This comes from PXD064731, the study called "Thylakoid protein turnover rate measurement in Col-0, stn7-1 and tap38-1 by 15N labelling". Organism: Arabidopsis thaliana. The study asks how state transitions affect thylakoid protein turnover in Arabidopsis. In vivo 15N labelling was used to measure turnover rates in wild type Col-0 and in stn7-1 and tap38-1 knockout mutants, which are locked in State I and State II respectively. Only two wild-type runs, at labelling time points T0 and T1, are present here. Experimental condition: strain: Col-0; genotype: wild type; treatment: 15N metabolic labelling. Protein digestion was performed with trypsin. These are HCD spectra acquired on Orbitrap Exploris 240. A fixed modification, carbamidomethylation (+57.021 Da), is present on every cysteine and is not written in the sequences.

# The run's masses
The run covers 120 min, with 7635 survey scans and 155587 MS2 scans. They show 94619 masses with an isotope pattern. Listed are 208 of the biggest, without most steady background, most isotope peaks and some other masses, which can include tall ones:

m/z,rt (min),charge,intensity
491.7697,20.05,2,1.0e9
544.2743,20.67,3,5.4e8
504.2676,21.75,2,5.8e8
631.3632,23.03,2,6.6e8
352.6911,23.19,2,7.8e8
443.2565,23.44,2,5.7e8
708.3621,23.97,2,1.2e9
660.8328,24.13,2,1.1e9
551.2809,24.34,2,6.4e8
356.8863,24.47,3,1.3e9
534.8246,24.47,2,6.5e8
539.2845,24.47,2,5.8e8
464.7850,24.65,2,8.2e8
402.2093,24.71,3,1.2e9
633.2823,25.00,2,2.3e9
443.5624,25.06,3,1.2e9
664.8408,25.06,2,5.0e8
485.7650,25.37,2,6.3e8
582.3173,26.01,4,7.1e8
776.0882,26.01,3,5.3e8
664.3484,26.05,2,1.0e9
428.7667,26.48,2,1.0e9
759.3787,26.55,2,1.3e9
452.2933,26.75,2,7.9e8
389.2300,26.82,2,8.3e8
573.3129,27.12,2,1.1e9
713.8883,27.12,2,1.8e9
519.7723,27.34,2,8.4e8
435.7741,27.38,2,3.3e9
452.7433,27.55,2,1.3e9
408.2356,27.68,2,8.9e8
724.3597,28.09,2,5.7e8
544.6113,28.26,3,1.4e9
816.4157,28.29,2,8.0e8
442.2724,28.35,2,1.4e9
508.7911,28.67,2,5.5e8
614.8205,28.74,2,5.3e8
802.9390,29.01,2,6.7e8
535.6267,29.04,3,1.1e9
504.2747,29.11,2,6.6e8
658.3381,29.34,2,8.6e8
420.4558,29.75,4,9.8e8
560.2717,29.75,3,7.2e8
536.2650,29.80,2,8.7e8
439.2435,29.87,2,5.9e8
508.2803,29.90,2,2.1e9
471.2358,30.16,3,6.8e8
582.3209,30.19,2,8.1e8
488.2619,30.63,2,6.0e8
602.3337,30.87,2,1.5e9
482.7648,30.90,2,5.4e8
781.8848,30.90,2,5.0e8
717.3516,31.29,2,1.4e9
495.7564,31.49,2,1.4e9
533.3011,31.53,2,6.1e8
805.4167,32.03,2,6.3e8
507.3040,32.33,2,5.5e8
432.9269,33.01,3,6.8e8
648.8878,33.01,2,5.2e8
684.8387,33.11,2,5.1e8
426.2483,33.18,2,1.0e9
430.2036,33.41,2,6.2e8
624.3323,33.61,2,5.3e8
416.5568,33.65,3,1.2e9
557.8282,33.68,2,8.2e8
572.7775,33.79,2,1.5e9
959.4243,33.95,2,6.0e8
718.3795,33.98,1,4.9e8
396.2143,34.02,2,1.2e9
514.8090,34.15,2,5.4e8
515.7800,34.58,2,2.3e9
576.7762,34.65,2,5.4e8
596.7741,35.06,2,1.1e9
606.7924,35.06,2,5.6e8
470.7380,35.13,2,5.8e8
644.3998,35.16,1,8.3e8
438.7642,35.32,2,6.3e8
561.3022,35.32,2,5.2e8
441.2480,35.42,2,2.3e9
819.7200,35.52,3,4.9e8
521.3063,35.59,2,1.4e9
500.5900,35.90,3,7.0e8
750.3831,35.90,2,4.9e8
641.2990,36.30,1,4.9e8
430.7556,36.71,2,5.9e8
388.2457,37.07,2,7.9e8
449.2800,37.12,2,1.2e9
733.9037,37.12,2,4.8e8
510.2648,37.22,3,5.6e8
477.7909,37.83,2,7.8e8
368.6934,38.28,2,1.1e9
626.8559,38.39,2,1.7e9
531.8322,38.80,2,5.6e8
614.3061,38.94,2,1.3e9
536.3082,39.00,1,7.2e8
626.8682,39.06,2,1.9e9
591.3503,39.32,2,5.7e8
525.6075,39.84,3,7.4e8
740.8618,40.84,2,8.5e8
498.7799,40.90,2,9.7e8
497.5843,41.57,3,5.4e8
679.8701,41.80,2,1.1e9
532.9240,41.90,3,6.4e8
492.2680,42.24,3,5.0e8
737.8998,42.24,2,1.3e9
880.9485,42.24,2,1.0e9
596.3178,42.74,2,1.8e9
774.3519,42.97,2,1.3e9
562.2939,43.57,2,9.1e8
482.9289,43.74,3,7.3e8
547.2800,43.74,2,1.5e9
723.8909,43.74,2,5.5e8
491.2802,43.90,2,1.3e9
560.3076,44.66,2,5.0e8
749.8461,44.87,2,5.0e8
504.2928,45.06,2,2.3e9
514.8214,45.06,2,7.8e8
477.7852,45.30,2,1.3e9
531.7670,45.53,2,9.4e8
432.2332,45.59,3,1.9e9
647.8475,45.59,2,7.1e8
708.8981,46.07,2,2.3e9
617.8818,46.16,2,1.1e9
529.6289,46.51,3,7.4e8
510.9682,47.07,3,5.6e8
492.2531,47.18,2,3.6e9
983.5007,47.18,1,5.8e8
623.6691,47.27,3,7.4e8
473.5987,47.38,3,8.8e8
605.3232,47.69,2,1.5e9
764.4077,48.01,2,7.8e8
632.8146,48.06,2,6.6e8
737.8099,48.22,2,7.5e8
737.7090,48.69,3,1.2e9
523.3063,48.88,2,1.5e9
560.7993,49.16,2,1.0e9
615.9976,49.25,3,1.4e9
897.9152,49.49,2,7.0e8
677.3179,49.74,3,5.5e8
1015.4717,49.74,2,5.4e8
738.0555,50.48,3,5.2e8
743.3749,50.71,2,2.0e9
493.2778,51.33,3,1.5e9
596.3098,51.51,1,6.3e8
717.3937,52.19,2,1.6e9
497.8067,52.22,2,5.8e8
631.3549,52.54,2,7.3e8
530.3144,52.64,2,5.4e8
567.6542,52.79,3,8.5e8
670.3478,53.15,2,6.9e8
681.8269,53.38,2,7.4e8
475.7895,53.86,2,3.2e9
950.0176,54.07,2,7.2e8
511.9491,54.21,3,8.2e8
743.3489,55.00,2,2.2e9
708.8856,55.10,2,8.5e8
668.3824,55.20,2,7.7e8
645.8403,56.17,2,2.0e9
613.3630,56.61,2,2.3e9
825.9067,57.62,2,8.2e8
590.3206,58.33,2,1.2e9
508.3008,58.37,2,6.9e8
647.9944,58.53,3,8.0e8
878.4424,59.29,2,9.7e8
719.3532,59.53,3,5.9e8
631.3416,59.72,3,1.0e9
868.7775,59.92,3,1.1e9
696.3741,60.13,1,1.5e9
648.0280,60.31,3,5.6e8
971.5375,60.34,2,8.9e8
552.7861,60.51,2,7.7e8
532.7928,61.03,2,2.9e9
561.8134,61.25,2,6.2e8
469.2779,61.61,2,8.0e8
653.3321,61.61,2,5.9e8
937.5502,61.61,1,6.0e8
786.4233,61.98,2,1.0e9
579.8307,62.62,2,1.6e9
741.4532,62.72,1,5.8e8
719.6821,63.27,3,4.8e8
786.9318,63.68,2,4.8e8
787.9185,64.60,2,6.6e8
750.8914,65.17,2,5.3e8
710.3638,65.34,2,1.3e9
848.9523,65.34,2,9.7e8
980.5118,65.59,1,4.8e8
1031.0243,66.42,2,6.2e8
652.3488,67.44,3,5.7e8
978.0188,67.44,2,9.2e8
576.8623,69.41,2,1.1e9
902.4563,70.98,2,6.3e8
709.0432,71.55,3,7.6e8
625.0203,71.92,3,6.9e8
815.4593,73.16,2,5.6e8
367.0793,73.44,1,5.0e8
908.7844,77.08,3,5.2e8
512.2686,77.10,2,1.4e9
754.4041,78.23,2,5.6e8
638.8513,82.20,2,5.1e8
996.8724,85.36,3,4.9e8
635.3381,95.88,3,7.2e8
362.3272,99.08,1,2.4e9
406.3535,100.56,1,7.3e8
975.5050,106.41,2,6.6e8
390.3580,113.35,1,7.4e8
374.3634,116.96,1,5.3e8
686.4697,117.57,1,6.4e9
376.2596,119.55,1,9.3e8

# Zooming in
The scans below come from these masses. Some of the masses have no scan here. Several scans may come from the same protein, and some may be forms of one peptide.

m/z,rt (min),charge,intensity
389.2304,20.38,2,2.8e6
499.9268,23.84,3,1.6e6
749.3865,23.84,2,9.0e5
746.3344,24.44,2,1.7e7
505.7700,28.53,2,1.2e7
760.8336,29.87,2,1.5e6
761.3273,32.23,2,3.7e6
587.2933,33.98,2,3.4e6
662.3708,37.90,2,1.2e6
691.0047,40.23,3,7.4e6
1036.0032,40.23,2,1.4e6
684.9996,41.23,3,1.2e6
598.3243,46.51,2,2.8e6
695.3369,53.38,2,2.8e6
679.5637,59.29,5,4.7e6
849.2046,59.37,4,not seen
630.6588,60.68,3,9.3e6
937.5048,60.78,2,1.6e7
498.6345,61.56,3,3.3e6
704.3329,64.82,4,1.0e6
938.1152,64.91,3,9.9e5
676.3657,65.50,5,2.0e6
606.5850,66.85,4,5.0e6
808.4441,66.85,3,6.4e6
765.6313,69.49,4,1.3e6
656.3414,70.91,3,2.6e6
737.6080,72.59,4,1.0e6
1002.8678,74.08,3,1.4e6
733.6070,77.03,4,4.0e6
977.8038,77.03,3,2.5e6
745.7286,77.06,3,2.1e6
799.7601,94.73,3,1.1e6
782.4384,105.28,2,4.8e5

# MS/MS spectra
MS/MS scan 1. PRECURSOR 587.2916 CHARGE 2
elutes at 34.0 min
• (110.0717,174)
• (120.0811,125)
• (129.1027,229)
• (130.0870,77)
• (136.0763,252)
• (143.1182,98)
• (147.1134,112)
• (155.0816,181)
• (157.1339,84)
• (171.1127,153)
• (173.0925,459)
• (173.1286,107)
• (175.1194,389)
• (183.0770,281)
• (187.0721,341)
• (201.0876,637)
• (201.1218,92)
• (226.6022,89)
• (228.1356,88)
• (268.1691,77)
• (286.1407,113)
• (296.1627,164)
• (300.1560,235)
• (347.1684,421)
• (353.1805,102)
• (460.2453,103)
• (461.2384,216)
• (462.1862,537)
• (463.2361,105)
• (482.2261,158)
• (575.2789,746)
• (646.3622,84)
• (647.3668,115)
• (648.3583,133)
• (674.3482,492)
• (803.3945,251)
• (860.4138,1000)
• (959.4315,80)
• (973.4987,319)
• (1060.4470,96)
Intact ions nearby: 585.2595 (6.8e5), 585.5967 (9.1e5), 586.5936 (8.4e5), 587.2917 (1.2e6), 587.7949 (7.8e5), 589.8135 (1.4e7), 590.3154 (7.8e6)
Annotated peaks: {"175.1194": "y1", "347.1684": "y3", "575.2789": "y5", "674.3482": "y6", "803.3945": "y7", "860.4138": "y8", "973.4987": "y9", "201.0876": "b2", "183.0770": "b2-18", "296.1627": "b3-18", "353.1805": "b4-18", "482.2261": "b5-18", "173.0925": "a2", "143.1182": "LG-28 internal", "171.1127": "LG internal", "187.0721": "GE internal", "286.1407": "GEV internal", "300.1560": "LGE internal"}
Top hit: EALGEVLN(+0.98)GDR, very high, 98%
From: Transmembrane 9 superfamily member 2 (TMN2, Q940S0) (or a close relative)

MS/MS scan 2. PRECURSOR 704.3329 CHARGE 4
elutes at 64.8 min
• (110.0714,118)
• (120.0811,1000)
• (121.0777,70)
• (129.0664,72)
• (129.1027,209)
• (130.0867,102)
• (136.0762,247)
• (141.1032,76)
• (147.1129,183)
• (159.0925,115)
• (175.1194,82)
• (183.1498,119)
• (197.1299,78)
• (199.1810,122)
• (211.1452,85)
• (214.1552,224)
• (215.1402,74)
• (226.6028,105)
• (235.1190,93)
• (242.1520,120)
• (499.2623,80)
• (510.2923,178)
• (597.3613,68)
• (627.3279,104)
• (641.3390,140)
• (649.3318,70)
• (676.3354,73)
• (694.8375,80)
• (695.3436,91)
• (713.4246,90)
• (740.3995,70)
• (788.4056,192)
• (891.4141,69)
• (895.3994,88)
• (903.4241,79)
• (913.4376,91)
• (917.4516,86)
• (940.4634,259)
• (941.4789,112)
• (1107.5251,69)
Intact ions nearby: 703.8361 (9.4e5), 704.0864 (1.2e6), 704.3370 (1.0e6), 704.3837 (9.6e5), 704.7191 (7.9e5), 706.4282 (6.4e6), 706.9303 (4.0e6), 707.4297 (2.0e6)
Annotated peaks: {"147.1129": "y1", "510.2923": "y4", "641.3390": "y5", "788.4056": "y6", "917.4516": "y7", "895.3994": "b8", "129.1027": "y1-18", "130.0867": "y1-17", "197.1299": "LT-18 internal", "215.1402": "LT internal", "235.1190": "PH internal", "649.3318": "PHSLVD internal", "110.0714": "immonium H", "120.0811": "immonium F", "136.0762": "immonium Y"}
Top hit: MDPHSLVDLTEDKEVDAEFMYTVK picked at isotope +2, high, 90%
From: Transmembrane 9 superfamily member 2 (TMN2, Q940S0) (or a close relative)

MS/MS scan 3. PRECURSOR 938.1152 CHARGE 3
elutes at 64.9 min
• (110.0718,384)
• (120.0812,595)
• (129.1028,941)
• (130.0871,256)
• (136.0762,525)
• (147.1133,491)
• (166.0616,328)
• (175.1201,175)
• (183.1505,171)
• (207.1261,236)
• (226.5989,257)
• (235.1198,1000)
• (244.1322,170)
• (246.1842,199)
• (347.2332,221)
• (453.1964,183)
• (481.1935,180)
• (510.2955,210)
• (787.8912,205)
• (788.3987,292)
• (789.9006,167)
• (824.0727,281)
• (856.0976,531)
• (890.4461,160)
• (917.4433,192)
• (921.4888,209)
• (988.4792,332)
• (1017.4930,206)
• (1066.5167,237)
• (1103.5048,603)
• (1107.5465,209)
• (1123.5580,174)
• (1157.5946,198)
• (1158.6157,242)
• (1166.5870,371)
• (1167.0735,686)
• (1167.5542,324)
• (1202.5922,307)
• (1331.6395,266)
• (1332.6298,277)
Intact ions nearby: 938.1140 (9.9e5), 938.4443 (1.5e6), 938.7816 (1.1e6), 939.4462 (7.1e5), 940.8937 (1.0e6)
Annotated peaks: {"147.1133": "y1", "246.1842": "y2", "347.2332": "y3", "510.2955": "y4", "788.3987": "y6", "917.4433": "y7", "988.4792": "y8", "1103.5048": "y9", "1202.5922": "y10", "1331.6395": "y11", "787.8912": "y13^2+", "1066.5167": "y18^2+", "1166.5870": "y20^2+", "481.1935": "b4", "129.1028": "y1-18", "130.0871": "y1-17", "1332.6298": "y23-17^2+", "453.1964": "a4", "207.1261": "PH-28 internal", "235.1198": "PH internal", "244.1322": "DK internal", "110.0718": "immonium H", "120.0812": "immonium F", "136.0762": "immonium Y"}
Top hit: MDPHSLVDLTEDKEVDAEFMYTVK, very high, 99%
From: Transmembrane 9 superfamily member 2 (TMN2, Q940S0) (or a close relative)

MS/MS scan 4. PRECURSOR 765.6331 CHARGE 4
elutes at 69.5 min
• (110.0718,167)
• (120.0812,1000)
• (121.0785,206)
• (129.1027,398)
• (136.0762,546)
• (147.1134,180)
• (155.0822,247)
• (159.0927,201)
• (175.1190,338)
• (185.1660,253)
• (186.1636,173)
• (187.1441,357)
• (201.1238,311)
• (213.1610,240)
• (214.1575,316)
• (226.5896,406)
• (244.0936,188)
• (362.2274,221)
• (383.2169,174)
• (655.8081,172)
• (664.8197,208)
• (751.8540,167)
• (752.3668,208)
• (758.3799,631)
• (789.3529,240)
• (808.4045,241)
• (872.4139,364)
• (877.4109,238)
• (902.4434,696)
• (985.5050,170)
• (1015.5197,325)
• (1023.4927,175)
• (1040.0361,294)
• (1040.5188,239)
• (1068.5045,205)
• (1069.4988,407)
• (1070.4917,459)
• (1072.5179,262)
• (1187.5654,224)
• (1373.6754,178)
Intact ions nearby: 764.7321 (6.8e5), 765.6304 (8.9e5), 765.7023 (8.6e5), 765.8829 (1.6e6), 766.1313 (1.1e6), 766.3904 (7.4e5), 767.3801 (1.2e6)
Annotated peaks: {"175.1190": "y1", "383.2169": "y3", "758.3799": "y6", "872.4139": "y7", "985.5050": "y8", "1072.5179": "y9", "1187.5654": "y10", "1373.6754": "y12", "751.8540": "y13^2+", "808.4045": "y14^2+", "789.3529": "b7", "902.4434": "b8", "1015.5197": "b9", "664.8197": "b12-17^2+", "185.1660": "VI-28 internal", "201.1238": "SL internal", "213.1610": "VI internal", "244.0936": "NE internal", "110.0718": "immonium H", "120.0812": "immonium F", "136.0762": "immonium Y"}
Top hit: KGHSYSEIINESVIESVDSLNPFMHAR, very high, 99%
From: Ketol-acid reductoisomerase, chloroplastic (At3g58610, Q05758)

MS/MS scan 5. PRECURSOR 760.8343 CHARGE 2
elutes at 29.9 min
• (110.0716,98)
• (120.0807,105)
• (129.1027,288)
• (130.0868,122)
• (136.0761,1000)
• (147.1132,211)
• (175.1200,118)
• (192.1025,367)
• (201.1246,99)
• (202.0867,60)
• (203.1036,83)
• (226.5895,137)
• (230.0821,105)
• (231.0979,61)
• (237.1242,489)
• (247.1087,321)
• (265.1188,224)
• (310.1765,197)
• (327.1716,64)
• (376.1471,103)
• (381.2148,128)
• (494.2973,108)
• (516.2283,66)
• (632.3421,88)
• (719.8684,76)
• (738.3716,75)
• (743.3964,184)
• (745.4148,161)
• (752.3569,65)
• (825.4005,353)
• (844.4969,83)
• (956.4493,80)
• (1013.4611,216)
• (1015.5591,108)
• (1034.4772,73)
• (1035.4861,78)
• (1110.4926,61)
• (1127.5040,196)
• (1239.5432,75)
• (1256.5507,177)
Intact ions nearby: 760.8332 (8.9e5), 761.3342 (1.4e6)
Annotated peaks: {"147.1132": "y1", "310.1765": "y2", "381.2148": "y3", "494.2973": "y4", "738.3716": "y6", "825.4005": "y7", "956.4493": "y8", "1013.4611": "y9", "1127.5040": "y10", "1256.5507": "y11", "265.1188": "b2", "129.1027": "y1-18", "130.0868": "y1-17", "1110.4926": "y10-17", "247.1087": "b2-18", "376.1471": "b3-18", "237.1242": "a2", "203.1036": "TE-28 internal", "231.0979": "TE internal", "136.0761": "immonium Y"}
Top hit: YTENGMSEDLAYK, very high, 99%
From: Ketol-acid reductoisomerase, chloroplastic (At3g58610, Q05758)

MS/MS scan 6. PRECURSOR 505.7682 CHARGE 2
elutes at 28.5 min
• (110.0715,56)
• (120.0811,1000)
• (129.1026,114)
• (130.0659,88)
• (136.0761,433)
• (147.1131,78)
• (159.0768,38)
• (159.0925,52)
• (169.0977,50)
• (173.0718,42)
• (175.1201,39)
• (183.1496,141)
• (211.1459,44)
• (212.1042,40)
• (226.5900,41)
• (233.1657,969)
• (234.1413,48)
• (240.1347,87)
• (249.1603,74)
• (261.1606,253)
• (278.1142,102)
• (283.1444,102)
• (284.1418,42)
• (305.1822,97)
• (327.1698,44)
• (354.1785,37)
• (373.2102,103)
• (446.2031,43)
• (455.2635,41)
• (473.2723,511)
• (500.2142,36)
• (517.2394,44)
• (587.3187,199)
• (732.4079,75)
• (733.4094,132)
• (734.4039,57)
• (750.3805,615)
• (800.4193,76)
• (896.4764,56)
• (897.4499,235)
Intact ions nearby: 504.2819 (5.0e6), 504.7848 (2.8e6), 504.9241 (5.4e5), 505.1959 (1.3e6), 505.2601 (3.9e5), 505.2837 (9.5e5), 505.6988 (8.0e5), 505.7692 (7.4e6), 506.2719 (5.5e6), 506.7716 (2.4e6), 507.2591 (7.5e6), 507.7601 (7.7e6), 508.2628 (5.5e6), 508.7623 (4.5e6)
Annotated peaks: {"147.1131": "y1", "305.1822": "y3", "473.2723": "y5", "587.3187": "y6", "750.3805": "y7", "897.4499": "y8", "261.1606": "b2", "129.1026": "y1-18", "455.2635": "y5-18", "233.1657": "a2", "159.0768": "AS internal", "169.0977": "PA internal", "212.1042": "NP internal", "240.1347": "PAA internal", "278.1142": "YN internal", "327.1698": "PAAS internal", "354.1785": "NPAA internal", "446.2031": "YNPA internal", "120.0811": "immonium F", "136.0761": "immonium Y"}
Top hit: LFYNPAASK, very high, 99%
From: Protein POST-ILLUMINATION CHLOROPHYLL FLUORESCENCE INCREASE, chloroplastic (PIFI, Q9LVZ5)

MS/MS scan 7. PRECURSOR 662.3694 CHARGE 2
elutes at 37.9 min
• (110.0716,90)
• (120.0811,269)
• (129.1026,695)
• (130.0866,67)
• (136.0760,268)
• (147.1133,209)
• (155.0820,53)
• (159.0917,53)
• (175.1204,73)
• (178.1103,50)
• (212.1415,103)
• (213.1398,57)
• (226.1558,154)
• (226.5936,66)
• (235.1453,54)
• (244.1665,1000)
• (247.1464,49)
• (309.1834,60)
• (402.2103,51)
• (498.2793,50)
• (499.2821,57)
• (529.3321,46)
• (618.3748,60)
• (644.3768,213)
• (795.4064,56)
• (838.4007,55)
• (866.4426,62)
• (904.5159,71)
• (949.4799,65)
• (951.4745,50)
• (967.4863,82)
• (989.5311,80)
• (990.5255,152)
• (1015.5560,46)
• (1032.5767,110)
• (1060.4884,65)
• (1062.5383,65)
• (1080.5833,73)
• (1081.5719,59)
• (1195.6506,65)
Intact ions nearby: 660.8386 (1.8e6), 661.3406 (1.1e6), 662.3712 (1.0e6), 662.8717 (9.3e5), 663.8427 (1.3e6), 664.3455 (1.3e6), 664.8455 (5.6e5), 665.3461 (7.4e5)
Annotated peaks: {"147.1133": "y1", "244.1665": "y2", "529.3321": "y5", "904.5159": "y8", "1032.5767": "y9", "1195.6506": "y10", "795.4064": "b6", "866.4426": "b7", "967.4863": "b8", "1080.5833": "b9", "129.1026": "y1-18", "130.0866": "y1-17", "226.1558": "y2-18", "1015.5560": "y9-17", "402.2103": "b3-18", "949.4799": "b8-18", "120.0811": "immonium F", "136.0760": "immonium Y"}
Top hit: KYQDFIATLPK, very high, 99%
From: Cytosolic sulfotransferase 16 (SOT16, Q9C9D0)

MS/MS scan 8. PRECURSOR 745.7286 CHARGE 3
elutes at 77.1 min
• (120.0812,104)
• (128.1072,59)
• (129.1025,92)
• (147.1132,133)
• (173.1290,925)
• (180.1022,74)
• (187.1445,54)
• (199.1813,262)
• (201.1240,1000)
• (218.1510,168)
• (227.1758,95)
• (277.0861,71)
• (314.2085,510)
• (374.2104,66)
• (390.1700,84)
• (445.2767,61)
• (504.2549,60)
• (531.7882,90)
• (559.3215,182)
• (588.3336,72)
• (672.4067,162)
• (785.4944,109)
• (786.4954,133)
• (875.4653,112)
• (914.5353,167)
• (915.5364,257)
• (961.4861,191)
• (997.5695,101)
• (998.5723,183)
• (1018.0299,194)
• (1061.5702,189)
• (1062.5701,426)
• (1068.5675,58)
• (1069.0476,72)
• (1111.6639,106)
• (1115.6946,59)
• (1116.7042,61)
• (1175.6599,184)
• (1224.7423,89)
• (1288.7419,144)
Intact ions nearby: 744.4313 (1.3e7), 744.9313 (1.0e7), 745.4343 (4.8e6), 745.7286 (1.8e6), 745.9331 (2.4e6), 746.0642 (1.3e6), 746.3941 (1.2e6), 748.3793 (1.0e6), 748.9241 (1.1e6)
Annotated peaks: {"875.4653": "y15^2+", "961.4861": "y17^2+", "1018.0299": "y18^2+", "201.1240": "b2", "314.2085": "b3", "173.1290": "a2", "120.0812": "immonium F"}
Top hit: VTLGDSGVRPLEVFMCSIVR, low, 60%
From: Small COPII coat GTPase SAR1B (SAR1B, Q01474), if the peptide is right
Probable co-eluting peptide: TVLIM(+15.99)ELINNIAK [z=2] - y1 147.1132, y2 218.1510, y4 445.2767, y5 559.3215, y6 672.4067, y7 785.4944, y8 914.5353, y9 1061.5702

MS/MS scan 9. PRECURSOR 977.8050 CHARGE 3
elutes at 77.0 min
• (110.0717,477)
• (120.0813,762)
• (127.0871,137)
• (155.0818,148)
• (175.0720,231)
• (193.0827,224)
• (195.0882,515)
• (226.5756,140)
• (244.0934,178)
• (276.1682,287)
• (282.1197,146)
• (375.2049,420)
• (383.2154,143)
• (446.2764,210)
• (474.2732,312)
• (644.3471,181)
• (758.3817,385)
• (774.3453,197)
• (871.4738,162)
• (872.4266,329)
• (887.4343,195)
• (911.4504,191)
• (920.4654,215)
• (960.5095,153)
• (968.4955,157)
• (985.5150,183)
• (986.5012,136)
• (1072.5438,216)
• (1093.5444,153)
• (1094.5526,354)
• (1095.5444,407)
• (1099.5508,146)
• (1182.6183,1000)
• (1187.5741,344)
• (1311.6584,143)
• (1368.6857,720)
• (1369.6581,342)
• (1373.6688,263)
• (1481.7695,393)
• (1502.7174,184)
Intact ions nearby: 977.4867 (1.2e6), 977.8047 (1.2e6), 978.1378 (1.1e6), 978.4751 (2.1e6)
Relative to scan 4, the neutral mass is about 128.11 Da lighter. Recurring here: scan 4's y3, y6, y7, y8, y10 and y12. Shifted by that mass: that scan's b8 to 774.3453 (b7 here).
Annotated peaks: {"383.2154": "y3", "758.3817": "y6", "872.4266": "y7", "985.5150": "y8", "1072.5438": "y9", "1187.5741": "y10", "1373.6688": "y12", "1502.7174": "y13", "195.0882": "b2", "282.1197": "b3", "774.3453": "b7", "887.4343": "b8", "968.4955": "y8-17", "110.0717": "immonium H", "120.0813": "immonium F"}
Top hit: GHSYSEIINESVIESVDSLNPFMHAR, high, 90%
From: Ketol-acid reductoisomerase, chloroplastic (At3g58610, Q05758)

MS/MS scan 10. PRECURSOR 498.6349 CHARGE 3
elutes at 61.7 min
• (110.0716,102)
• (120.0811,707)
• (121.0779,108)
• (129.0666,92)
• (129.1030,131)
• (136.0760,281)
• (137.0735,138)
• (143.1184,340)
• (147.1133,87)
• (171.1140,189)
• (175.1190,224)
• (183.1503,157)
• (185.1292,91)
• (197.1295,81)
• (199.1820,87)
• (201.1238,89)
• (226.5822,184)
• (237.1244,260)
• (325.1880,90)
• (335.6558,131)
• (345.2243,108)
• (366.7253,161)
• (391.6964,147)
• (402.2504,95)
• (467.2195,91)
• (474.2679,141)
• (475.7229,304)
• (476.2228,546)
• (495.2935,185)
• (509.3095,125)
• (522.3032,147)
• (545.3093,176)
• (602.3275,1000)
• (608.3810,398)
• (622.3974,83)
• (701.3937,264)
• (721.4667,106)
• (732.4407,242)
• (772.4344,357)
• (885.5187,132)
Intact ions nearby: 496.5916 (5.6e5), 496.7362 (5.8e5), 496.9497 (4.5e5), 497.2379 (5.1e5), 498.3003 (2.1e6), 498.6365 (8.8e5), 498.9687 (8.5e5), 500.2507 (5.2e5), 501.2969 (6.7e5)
Annotated peaks: {"175.1190": "y1", "345.2243": "y3", "474.2679": "y4", "545.3093": "y5", "602.3275": "y6", "701.3937": "y7", "772.4344": "y8", "885.5187": "y9", "171.1140": "b2", "325.1880": "b4", "495.2935": "b6", "608.3810": "b7", "721.4667": "b8", "143.1184": "a2", "129.0666": "AG internal", "185.1292": "AI internal", "197.1295": "PV internal"}
Top hit: VAGPVAIIAVGAEVAR picked at isotope +1, high, 90%
From: Probable membrane metalloprotease ARASP2, chloroplastic (ARASP2, O23053) (or a close relative)

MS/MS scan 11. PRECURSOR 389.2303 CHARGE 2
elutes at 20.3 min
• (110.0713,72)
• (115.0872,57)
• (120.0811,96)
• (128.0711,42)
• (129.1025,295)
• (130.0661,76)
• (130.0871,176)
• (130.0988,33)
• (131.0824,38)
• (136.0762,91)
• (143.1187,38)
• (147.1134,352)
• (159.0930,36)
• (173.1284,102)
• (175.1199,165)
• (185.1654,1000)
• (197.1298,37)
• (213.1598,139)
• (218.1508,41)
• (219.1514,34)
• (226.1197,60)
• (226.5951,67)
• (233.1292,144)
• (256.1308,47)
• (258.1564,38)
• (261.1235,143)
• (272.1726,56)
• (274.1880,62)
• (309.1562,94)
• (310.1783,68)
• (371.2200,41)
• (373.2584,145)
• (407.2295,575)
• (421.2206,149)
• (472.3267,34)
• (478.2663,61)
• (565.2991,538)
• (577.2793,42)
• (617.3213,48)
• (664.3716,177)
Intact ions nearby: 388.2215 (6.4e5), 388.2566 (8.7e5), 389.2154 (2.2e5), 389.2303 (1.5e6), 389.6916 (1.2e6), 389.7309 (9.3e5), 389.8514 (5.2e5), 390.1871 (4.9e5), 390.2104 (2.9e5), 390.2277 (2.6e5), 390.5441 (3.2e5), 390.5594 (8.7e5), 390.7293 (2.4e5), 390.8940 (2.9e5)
Annotated peaks: {"147.1134": "y1", "310.1783": "y2", "407.2295": "y3", "478.2663": "y4", "565.2991": "y5", "664.3716": "y6", "213.1598": "b2", "129.1025": "y1-18", "130.0871": "y1-17", "185.1654": "a2", "233.1292": "PY-28 internal", "256.1308": "SAP internal", "261.1235": "PY internal", "136.0762": "immonium Y"}
Top hit: LVSAPYK, very high, 98%
From: Transmembrane 9 superfamily member 2 (TMN2, Q940S0) (or a close relative)

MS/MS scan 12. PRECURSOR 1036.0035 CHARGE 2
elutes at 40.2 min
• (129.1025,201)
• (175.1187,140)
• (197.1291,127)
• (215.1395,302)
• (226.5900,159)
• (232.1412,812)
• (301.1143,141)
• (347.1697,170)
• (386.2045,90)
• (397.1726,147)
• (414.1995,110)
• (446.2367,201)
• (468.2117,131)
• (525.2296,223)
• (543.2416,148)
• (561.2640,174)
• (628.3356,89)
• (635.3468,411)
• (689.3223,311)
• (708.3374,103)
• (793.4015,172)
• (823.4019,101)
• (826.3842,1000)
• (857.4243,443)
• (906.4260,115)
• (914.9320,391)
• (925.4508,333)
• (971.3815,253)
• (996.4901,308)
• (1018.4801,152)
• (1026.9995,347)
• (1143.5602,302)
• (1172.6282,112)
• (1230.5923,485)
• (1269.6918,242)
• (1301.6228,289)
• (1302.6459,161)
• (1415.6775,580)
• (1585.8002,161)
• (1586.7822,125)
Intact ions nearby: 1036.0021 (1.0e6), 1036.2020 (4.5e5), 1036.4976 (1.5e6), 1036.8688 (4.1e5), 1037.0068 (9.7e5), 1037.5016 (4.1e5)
Annotated peaks: {"175.1187": "y1", "232.1412": "y2", "347.1697": "y3", "446.2367": "y4", "561.2640": "y5", "689.3223": "y6", "826.3842": "y7", "925.4508": "y8", "996.4901": "y9", "1143.5602": "y10", "1230.5923": "y11", "1301.6228": "y12", "1415.6775": "y13", "708.3374": "y13^2+", "793.4015": "y15^2+", "857.4243": "y17^2+", "914.9320": "y18^2+", "543.2416": "b6", "906.4260": "y18-17^2+", "397.1726": "b4-18", "468.2117": "b5-18", "525.2296": "b6-18", "823.4019": "b9-18", "215.1395": "a2", "1026.9995": "p-18^2+", "301.1143": "N(+0.98)GAG internal", "386.2045": "INAS internal"}
Top hit: EIN(+0.98)GAGINASFAVHQDVDGR, very high, 98%
From: Ketol-acid reductoisomerase, chloroplastic (At3g58610, Q05758)

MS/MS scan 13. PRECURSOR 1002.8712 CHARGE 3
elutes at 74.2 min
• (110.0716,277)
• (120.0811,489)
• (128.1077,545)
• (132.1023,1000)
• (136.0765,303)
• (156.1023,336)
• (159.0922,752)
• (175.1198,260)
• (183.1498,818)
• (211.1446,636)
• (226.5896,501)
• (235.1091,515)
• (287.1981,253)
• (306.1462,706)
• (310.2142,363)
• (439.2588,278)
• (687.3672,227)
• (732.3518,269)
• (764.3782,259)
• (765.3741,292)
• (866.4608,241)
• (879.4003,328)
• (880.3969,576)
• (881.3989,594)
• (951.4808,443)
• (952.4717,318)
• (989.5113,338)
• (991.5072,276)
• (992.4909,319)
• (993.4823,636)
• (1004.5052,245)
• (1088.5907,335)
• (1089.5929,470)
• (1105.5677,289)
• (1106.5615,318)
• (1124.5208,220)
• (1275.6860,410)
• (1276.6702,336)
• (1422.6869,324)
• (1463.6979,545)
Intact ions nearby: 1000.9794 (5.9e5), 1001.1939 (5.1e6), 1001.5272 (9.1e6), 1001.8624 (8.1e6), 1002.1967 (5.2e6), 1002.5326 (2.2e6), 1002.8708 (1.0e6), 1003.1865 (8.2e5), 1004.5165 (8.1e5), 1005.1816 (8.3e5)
Annotated peaks: {"175.1198": "y1", "1275.6860": "y11", "866.4608": "b15^2+", "1004.5052": "b17^2+", "951.4808": "y17-18^2+", "120.0811": "immonium F", "159.0922": "immonium W"}
Top hit: EFDVVIWVVVSKDSQFEGIQDQILGR, low, 45%
From: AAA+ ATPase domain-containing protein (C24_LOCUS4140, A0A5S9WNT3), if the peptide is right

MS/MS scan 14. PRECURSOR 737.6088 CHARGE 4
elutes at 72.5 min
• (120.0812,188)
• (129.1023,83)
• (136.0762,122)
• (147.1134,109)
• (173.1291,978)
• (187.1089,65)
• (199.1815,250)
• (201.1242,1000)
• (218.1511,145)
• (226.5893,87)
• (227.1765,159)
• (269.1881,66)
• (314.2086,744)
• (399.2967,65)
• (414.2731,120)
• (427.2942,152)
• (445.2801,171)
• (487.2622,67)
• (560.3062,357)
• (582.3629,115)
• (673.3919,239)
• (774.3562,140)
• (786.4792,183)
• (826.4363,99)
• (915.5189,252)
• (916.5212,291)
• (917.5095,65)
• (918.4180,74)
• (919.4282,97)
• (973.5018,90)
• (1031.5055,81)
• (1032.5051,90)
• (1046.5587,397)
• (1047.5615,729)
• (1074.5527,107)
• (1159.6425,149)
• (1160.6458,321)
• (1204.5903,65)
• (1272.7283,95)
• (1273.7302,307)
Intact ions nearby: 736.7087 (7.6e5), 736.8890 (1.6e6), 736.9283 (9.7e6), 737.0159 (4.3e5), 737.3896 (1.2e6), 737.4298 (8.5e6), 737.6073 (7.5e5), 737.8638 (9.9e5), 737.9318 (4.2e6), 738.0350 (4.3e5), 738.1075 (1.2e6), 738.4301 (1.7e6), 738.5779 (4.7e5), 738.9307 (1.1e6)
Annotated peaks: {"774.3562": "b7", "120.0812": "immonium F", "136.0762": "immonium Y"}
Top hit: GHSYSEIINESVIESVDSLNPFM(+15.99)HAR, low, 45%
From: Ketol-acid reductoisomerase, chloroplastic (At3g58610, Q05758), if the peptide is right

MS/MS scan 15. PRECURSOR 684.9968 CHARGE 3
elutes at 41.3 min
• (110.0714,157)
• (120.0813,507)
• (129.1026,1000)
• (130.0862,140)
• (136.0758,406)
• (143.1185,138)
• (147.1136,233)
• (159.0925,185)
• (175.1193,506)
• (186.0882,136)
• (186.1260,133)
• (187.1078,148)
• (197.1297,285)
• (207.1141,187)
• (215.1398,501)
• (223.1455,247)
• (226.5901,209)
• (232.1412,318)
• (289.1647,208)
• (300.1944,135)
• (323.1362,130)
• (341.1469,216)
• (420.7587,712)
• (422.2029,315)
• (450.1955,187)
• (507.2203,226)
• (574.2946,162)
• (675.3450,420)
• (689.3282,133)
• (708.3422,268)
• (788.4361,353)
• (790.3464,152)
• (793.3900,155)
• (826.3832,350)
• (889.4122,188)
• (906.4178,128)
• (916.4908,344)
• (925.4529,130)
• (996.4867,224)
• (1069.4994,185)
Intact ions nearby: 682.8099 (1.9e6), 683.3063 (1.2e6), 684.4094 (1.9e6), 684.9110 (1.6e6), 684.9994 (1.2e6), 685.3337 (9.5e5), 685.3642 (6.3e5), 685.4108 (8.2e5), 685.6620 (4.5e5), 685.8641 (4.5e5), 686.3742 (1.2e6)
Annotated peaks: {"175.1193": "y1", "232.1412": "y2", "689.3282": "y6", "826.3832": "y7", "925.4529": "y8", "996.4867": "y9", "708.3422": "y13^2+", "793.3900": "y15^2+", "450.1955": "b5-18", "507.2203": "b6-18", "215.1398": "a2", "186.0882": "GAG internal", "110.0714": "immonium H", "120.0813": "immonium F"}
Top hit: EIN(-17.03)GAGINASFAVHQDVDGR, very low, 35%
From: Ketol-acid reductoisomerase, chloroplastic (At3g58610, Q05758), if the peptide is right

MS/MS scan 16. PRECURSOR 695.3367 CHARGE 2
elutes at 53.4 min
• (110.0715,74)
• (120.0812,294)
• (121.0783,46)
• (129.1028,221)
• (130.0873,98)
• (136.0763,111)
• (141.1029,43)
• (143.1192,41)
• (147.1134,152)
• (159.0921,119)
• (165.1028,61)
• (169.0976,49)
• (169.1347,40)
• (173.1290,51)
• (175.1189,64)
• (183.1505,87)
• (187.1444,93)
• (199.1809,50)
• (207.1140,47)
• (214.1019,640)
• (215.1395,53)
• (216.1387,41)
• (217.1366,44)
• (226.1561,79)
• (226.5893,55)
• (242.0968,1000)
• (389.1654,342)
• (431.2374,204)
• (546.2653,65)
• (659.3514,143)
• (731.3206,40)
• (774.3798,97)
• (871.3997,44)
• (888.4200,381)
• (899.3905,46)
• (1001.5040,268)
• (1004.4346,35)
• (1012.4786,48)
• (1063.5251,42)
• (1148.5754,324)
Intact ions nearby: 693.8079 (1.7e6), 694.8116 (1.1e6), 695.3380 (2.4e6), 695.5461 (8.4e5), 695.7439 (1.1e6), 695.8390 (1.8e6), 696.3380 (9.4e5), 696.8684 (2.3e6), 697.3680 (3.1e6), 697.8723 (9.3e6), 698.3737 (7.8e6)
Annotated peaks: {"175.1189": "y1", "774.3798": "y6", "888.4200": "y7", "1001.5040": "y8", "389.1654": "b4", "871.3997": "y7-17", "169.0976": "b2-18", "110.0715": "immonium H", "120.0812": "immonium F"}
Top hit: SVDSLNPFM(+15.99)HAR, moderate, 70%
From: Ketol-acid reductoisomerase, chloroplastic (At3g58610, Q05758), if the peptide is right

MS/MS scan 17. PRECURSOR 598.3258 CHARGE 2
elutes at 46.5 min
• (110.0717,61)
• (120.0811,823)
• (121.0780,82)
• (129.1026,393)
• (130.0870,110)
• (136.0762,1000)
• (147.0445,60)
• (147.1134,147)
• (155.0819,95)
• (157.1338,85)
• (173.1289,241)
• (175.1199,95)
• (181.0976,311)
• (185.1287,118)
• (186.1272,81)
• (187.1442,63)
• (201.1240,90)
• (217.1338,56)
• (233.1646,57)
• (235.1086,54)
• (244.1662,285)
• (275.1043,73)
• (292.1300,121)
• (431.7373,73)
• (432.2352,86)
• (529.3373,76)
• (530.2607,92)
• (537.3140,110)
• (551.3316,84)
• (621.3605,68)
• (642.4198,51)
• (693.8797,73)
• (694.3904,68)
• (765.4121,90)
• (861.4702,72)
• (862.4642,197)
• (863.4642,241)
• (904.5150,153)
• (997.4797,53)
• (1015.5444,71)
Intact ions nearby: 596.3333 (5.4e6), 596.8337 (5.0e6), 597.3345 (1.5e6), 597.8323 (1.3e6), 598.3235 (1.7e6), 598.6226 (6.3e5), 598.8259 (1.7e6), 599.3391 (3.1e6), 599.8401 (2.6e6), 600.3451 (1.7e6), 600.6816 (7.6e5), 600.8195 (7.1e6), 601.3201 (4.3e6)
Against scan 7, this peptide measures about 128.09 Da lighter. The peaks in common include that scan's y1, y2, y5 and y8.
Annotated peaks: {"147.1134": "y1", "244.1662": "y2", "529.3373": "y5", "642.4198": "y6", "904.5150": "y8", "292.1300": "b2", "129.1026": "y1-18", "130.0870": "y1-17", "1015.5444": "y9-17", "275.1043": "b2-17", "157.1338": "IA-28 internal", "185.1287": "IA internal", "120.0811": "immonium F", "136.0762": "immonium Y"}
Top hit: YQDFIATLPK, very high, 99%
From: Cytosolic sulfotransferase 16 (SOT16, Q9C9D0)

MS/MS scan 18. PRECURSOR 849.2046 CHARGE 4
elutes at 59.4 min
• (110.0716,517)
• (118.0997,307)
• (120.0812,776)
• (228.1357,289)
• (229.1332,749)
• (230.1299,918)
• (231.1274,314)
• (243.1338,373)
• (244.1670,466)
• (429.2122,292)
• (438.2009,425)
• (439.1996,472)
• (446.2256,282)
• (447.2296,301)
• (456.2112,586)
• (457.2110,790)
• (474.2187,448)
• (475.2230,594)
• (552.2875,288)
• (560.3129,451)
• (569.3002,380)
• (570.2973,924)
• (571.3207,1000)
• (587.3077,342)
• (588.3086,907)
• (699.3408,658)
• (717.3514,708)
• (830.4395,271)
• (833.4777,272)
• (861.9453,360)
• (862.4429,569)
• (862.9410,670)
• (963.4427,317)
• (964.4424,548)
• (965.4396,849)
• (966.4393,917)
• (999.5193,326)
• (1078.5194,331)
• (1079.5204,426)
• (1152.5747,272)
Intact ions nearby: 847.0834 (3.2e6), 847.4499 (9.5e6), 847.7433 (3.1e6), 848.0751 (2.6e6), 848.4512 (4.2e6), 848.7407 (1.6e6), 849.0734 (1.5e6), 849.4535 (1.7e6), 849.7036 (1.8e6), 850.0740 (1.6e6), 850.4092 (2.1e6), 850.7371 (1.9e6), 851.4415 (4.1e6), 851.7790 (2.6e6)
Annotated peaks: {"244.1670": "y2", "243.1338": "b4^2+", "429.2122": "b7^2+", "110.0716": "immonium H", "120.0812": "immonium F"}
Top hit: IFSHM(+15.99)KPNSILGLSHGFLLGHLQSSGLDFPK, low, 60%
From: Ketol-acid reductoisomerase, chloroplastic (At3g58610, Q05758), if the peptide is right

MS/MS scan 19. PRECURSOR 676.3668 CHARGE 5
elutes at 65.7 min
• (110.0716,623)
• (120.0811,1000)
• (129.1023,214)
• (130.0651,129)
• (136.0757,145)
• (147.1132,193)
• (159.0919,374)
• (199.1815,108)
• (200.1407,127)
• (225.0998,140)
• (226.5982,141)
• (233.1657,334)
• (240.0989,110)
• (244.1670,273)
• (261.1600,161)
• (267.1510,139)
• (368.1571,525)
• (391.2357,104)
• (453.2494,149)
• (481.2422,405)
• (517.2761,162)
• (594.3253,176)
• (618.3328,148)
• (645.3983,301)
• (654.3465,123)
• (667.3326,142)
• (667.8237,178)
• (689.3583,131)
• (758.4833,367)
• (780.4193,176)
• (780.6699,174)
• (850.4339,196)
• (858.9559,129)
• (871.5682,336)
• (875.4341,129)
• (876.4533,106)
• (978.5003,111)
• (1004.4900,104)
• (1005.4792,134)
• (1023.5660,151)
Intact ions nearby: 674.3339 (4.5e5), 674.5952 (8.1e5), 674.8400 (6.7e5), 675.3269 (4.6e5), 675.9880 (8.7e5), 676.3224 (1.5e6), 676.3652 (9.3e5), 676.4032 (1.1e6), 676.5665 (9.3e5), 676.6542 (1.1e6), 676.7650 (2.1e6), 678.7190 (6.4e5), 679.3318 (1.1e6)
Annotated peaks: {"147.1132": "y1", "244.1670": "y2", "391.2357": "y3", "850.4339": "y8", "978.5003": "y9", "618.3328": "y17^3+", "261.1600": "b2", "129.1023": "y1-18", "481.2422": "y9-17^2+", "654.3465": "b12-18^2+", "233.1657": "a2", "225.0998": "SH internal", "110.0716": "immonium H", "120.0811": "immonium F"}
Top hit: IFSHMKPNSILGLSHGFLLGHLQSSGLDFPK, low, 60%
From: Ketol-acid reductoisomerase, chloroplastic (At3g58610, Q05758), if the peptide is right

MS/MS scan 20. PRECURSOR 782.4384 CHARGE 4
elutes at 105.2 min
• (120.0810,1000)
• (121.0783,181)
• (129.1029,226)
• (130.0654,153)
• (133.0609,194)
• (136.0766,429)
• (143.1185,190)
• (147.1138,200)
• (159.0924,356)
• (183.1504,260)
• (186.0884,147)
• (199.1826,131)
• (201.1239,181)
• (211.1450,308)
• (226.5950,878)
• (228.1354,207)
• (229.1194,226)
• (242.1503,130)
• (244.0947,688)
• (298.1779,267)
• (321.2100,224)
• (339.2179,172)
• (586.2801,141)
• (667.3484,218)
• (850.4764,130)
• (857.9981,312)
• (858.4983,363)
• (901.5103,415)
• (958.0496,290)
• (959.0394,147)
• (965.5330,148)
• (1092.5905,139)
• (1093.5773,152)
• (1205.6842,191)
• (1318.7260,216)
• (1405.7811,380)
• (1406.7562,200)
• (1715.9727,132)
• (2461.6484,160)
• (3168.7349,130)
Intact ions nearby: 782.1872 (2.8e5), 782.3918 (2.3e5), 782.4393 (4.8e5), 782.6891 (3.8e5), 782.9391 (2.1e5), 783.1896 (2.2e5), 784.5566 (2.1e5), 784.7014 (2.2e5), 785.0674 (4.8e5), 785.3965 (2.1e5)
Annotated peaks: {"147.1138": "y1", "850.4764": "y7", "1092.5905": "y9", "1318.7260": "y11", "1405.7811": "y12", "857.9981": "y15^2+", "901.5103": "y16^2+", "958.0496": "y17^2+", "244.0947": "b2", "586.2801": "b5", "129.1029": "y1-18", "667.3484": "b6-18", "298.1779": "ISP internal", "120.0810": "immonium F", "858.4983": "y15^2+ 13C"}
Top hit: DQIQTVVEANLISPLVSLLQNAEFDIKK picked at isotope +1, high, 85% or DQIQTVVEAN(+0.98)LISPLVSLLQNAEFDIKK, very low, 5%
From: Importin subunit alpha-1 (IMPA1, Q96321)

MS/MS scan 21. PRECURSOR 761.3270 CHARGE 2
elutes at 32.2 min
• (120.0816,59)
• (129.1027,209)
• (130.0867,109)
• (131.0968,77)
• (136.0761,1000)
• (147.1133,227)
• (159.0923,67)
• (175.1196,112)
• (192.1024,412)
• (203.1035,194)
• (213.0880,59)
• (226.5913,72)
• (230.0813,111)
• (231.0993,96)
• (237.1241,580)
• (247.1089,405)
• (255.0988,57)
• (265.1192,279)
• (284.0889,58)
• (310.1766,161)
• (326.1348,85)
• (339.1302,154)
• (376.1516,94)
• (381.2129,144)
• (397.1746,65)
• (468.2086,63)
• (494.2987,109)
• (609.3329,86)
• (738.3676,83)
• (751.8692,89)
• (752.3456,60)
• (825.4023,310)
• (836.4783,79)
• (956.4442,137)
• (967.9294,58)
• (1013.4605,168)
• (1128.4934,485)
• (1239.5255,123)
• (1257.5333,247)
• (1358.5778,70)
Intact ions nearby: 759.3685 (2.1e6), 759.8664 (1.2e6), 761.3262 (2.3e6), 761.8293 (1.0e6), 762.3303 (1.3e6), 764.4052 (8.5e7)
Relative to scan 5, the neutral mass is about 0.99 Da heavier. The peaks in common include scan 5's y1, y2, y3, y4, y6, y7, y8 and y9. Moved by the same mass: that scan's y10 to 1128.4934, y11 to 1257.5333.
Annotated peaks: {"147.1133": "y1", "310.1766": "y2", "381.2129": "y3", "494.2987": "y4", "609.3329": "y5", "738.3676": "y6", "825.4023": "y7", "956.4442": "y8", "1013.4605": "y9", "1128.4934": "y10", "1257.5333": "y11", "1358.5778": "y12", "265.1192": "b2", "129.1027": "y1-18", "130.0867": "y1-17", "1239.5255": "y11-18", "247.1089": "b2-18", "376.1516": "b3-18", "237.1241": "a2", "203.1035": "TE-28 internal", "213.0880": "TE-18 internal", "231.0993": "TE internal", "136.0761": "immonium Y"}
Top hit: YTEN(+0.98)GMSEDLAYK, very high, 99%
From: Ketol-acid reductoisomerase, chloroplastic (At3g58610, Q05758)

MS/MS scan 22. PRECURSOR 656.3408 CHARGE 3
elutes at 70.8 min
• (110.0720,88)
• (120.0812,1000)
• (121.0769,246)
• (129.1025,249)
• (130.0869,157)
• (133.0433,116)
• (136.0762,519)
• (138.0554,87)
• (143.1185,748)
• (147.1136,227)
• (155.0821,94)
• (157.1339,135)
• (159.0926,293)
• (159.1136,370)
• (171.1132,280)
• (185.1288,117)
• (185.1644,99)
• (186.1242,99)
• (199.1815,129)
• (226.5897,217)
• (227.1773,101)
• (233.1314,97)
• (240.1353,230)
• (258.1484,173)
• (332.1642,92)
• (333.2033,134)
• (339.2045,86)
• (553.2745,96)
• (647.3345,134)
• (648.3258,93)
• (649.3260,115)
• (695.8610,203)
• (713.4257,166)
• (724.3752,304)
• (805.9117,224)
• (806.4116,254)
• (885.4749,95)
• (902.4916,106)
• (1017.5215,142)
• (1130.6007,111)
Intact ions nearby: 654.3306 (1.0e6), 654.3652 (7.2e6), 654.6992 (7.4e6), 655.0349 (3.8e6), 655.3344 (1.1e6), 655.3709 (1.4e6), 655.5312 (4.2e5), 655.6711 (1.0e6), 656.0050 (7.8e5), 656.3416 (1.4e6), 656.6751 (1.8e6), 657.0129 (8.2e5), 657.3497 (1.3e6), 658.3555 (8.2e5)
Annotated peaks: {"147.1136": "y1", "553.2745": "y4", "902.4916": "y7", "1017.5215": "y8", "1130.6007": "y9", "647.3345": "y10^2+", "695.8610": "y11^2+", "724.3752": "y12^2+", "805.9117": "y13^2+", "171.1132": "b2", "258.1484": "b3", "129.1025": "y1-18", "130.0869": "y1-17", "649.3260": "y5-17", "885.4749": "y7-17", "240.1353": "b3-18", "339.2045": "b4-18", "143.1185": "a2", "155.0821": "GP internal", "110.0720": "immonium H", "136.0762": "immonium Y", "159.0926": "immonium W", "806.4116": "y13^2+ 13C"}
Top hit: GLSVYGPYLDHVLGYWK, very high, 99%
From: Cytosolic sulfotransferase 16 (SOT16, Q9C9D0)

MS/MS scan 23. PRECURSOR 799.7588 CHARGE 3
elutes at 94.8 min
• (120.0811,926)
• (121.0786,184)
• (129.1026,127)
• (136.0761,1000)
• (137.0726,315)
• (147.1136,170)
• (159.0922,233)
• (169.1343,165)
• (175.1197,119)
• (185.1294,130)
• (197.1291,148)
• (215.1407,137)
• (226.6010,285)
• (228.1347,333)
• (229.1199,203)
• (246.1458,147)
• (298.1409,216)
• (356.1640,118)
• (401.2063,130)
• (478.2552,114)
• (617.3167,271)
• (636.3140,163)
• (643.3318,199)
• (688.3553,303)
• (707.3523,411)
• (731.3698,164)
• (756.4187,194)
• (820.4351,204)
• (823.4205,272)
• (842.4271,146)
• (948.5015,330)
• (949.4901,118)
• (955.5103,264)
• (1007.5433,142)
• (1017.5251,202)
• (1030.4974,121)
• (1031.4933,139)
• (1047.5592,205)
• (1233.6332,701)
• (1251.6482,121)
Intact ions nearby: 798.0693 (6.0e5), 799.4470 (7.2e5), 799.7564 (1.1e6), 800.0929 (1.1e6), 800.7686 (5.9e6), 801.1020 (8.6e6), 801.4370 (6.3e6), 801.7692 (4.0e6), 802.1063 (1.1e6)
Annotated peaks: {"175.1197": "y1", "636.3140": "y5", "707.3523": "y6", "820.4351": "y7", "948.5015": "y8", "1047.5592": "y9", "185.1294": "b2", "1017.5251": "b10", "1251.6482": "b12", "1233.6332": "b12-18", "136.0761": "immonium Y"}
Top hit: LASYGVESPIYAVVQLAQTTMR, high, 90%
From: hypothetical protein (AT9943_LOCUS16861, A0A7G2F177)

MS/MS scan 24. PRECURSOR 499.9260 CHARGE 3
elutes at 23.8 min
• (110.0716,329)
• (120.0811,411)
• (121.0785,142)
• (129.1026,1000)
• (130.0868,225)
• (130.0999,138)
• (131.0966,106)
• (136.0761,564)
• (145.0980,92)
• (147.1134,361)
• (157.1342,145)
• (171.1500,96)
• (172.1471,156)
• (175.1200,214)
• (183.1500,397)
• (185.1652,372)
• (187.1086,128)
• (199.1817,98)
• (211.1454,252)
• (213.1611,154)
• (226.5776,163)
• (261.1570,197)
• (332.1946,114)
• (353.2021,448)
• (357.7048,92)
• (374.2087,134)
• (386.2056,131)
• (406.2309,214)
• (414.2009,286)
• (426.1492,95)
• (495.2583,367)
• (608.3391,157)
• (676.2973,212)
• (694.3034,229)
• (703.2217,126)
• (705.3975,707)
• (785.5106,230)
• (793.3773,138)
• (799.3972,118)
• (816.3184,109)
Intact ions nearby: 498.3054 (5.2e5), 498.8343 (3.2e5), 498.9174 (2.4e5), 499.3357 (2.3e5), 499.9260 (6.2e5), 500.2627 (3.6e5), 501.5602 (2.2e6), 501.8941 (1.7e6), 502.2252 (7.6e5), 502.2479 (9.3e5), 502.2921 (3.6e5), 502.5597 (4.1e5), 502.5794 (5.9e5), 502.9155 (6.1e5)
Annotated peaks: {"147.1134": "y1", "261.1570": "y2", "332.1946": "y3", "495.2583": "y4", "608.3391": "y5", "705.3975": "y6", "353.2021": "y6^2+", "694.3034": "b6", "793.3773": "b7", "129.1026": "y1-18", "130.0868": "y1-17", "676.2973": "b6-18", "374.2087": "PLY internal", "136.0761": "immonium Y"}
Top hit: YKEGDTVPLYANK, very high, 99%
From: Transmembrane 9 superfamily member 2 (TMN2, Q940S0)

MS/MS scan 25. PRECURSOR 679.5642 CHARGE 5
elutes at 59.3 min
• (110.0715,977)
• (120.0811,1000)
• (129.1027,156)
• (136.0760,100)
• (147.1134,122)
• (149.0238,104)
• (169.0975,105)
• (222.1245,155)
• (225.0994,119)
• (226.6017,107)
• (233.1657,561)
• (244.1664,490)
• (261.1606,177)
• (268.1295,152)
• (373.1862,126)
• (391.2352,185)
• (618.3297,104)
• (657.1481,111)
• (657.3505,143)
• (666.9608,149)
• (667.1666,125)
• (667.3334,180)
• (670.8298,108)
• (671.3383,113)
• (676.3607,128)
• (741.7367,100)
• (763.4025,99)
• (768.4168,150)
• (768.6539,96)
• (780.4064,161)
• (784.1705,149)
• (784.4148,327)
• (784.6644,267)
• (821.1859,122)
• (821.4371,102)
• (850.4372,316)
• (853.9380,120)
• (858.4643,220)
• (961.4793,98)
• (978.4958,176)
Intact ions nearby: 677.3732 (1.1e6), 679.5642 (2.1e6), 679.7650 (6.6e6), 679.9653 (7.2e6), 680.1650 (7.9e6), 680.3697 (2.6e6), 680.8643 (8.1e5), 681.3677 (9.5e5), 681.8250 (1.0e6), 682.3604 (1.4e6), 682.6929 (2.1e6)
Annotated peaks: {"147.1134": "y1", "244.1664": "y2", "391.2352": "y3", "676.3607": "y6", "763.4025": "y7", "850.4372": "y8", "978.4958": "y9", "858.4643": "y16^2+", "618.3297": "y17^3+", "741.7367": "y21^3+", "261.1606": "b2", "768.4168": "b21^3+", "129.1027": "y1-18", "821.4371": "y15-17^2+", "233.1657": "a2", "225.0994": "SH internal", "110.0715": "immonium H", "120.0811": "immonium F"}
Top hit: IFSHM(+15.99)KPNSILGLSHGFLLGHLQSSGLDFPK, high, 90%
From: Ketol-acid reductoisomerase, chloroplastic (At3g58610, Q05758)

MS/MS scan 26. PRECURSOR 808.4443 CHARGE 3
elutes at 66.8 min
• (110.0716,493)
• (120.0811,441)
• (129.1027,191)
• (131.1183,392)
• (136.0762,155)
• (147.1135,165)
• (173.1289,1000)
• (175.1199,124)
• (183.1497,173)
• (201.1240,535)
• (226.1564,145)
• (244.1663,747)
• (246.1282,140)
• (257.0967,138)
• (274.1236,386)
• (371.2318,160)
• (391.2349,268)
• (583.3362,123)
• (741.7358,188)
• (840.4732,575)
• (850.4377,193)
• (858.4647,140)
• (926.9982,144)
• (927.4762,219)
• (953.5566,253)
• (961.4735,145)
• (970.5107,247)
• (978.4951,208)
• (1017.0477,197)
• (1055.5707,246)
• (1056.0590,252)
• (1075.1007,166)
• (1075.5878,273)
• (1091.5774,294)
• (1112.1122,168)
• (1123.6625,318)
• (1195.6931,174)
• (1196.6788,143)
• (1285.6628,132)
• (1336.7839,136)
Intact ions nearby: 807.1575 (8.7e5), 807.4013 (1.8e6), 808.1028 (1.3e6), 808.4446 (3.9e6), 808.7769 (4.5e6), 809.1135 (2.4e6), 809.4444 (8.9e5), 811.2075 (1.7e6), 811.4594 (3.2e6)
Compared with scan 25, the neutral mass is about 970.47 Da lighter. Shared peaks include that scan's y1, y2, y3, y8, y9, y16^2+ and y21^3+.
Annotated peaks: {"147.1135": "y1", "244.1663": "y2", "391.2349": "y3", "850.4377": "y8", "978.4951": "y9", "1091.5774": "y10", "1285.6628": "y12", "858.4647": "y16^2+", "926.9982": "y17^2+", "970.5107": "y18^2+", "1055.5707": "y20^2+", "1112.1122": "y21^2+", "741.7358": "y21^3+", "201.1240": "b2", "371.2318": "b4", "1195.6931": "b12", "1017.0477": "b20^2+", "129.1027": "y1-18", "226.1564": "y2-18", "961.4735": "y9-17", "173.1289": "a2", "110.0716": "immonium H", "120.0811": "immonium F"}
Top hit: SILGLSHGFLLGHLQSSGLDFPK, very high, 99%
From: Ketol-acid reductoisomerase, chloroplastic (At3g58610, Q05758)

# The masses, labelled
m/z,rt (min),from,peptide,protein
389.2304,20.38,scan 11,LVSAPYK,TMN2 (or a close relative)
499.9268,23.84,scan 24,YKEGDTVPLYANK,TMN2
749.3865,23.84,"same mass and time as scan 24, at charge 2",YKEGDTVPLYANK,TMN2
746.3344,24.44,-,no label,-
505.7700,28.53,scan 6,LFYNPAASK,PIFI
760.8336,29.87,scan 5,YTENGMSEDLAYK,At3g58610
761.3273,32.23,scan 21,YTEN(+0.98)GMSEDLAYK,At3g58610
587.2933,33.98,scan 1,EALGEVLN(+0.98)GDR,TMN2 (or a close relative)
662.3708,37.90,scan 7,KYQDFIATLPK,SOT16
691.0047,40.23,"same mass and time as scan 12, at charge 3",EIN(+0.98)GAGINASFAVHQDVDGR,At3g58610
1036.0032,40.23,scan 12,EIN(+0.98)GAGINASFAVHQDVDGR,At3g58610
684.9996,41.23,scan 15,EIN(-17.03)GAGINASFAVHQDVDGR (only a guess),"At3g58610, if the peptide is right"
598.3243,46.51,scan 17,YQDFIATLPK,SOT16
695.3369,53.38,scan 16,SVDSLNPFM(+15.99)HAR (uncertain),"At3g58610, if the peptide is right"
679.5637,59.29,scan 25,IFSHM(+15.99)KPNSILGLSHGFLLGHLQSSGLDFPK,At3g58610
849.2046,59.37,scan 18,IFSHM(+15.99)KPNSILGLSHGFLLGHLQSSGLDFPK (uncertain),"At3g58610, if the peptide is right"
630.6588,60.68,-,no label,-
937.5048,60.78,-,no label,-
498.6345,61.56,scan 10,VAGPVAIIAVGAEVAR picked at isotope +1,ARASP2 (or a close relative)
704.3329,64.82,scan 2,MDPHSLVDLTEDKEVDAEFMYTVK picked at isotope +2,TMN2 (or a close relative)
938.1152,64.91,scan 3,MDPHSLVDLTEDKEVDAEFMYTVK,TMN2 (or a close relative)
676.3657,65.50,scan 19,IFSHMKPNSILGLSHGFLLGHLQSSGLDFPK (uncertain),"At3g58610, if the peptide is right"
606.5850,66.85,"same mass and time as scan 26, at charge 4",SILGLSHGFLLGHLQSSGLDFPK,At3g58610
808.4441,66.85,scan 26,SILGLSHGFLLGHLQSSGLDFPK,At3g58610
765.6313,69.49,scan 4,KGHSYSEIINESVIESVDSLNPFMHAR,At3g58610
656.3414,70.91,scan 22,GLSVYGPYLDHVLGYWK,SOT16
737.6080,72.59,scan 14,GHSYSEIINESVIESVDSLNPFM(+15.99)HAR (only a guess),"At3g58610, if the peptide is right"
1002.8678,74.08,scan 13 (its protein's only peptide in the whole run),EFDVVIWVVVSKDSQFEGIQDQILGR (only a guess),"AAA+ ATPase domain-containing protein (A0A5S9WNT3), if the peptide is right (rests on one peptide)"
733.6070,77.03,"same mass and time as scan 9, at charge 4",GHSYSEIINESVIESVDSLNPFMHAR,At3g58610
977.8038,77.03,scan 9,GHSYSEIINESVIESVDSLNPFMHAR,At3g58610
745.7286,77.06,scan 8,VTLGDSGVRPLEVFMCSIVR (uncertain),"SAR1B, if the peptide is right"
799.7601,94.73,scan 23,LASYGVESPIYAVVQLAQTTMR,hypothetical protein (A0A7G2F177)
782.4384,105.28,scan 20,DQIQTVVEANLISPLVSLLQNAEFDIKK picked at isotope +1,IMPA1

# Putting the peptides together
- Scans 1, 2, 3, 11 and 24: 4 peptides of Transmembrane 9 superfamily member 2 (TMN2, Q940S0). These scans cover residues 31-43, 72-89 and 177-200 of its 592 residues. 3 of the peptides could also come from a close relative.
- Scans 4, 5, 9, 12, 21, 25 and 26: 6 peptides of Ketol-acid reductoisomerase, chloroplastic (At3g58610, Q05758). These scans cover residues 206-236, 261-280, 332-344 and 476-502 of its 591 residues. Scans 14, 15, 16, 18 and 19 may belong here too.
- Scans 7, 17 and 22: 3 peptides of Cytosolic sulfotransferase 16 (SOT16, Q9C9D0). These scans cover residues 24-34 and 201-217 of its 338 residues.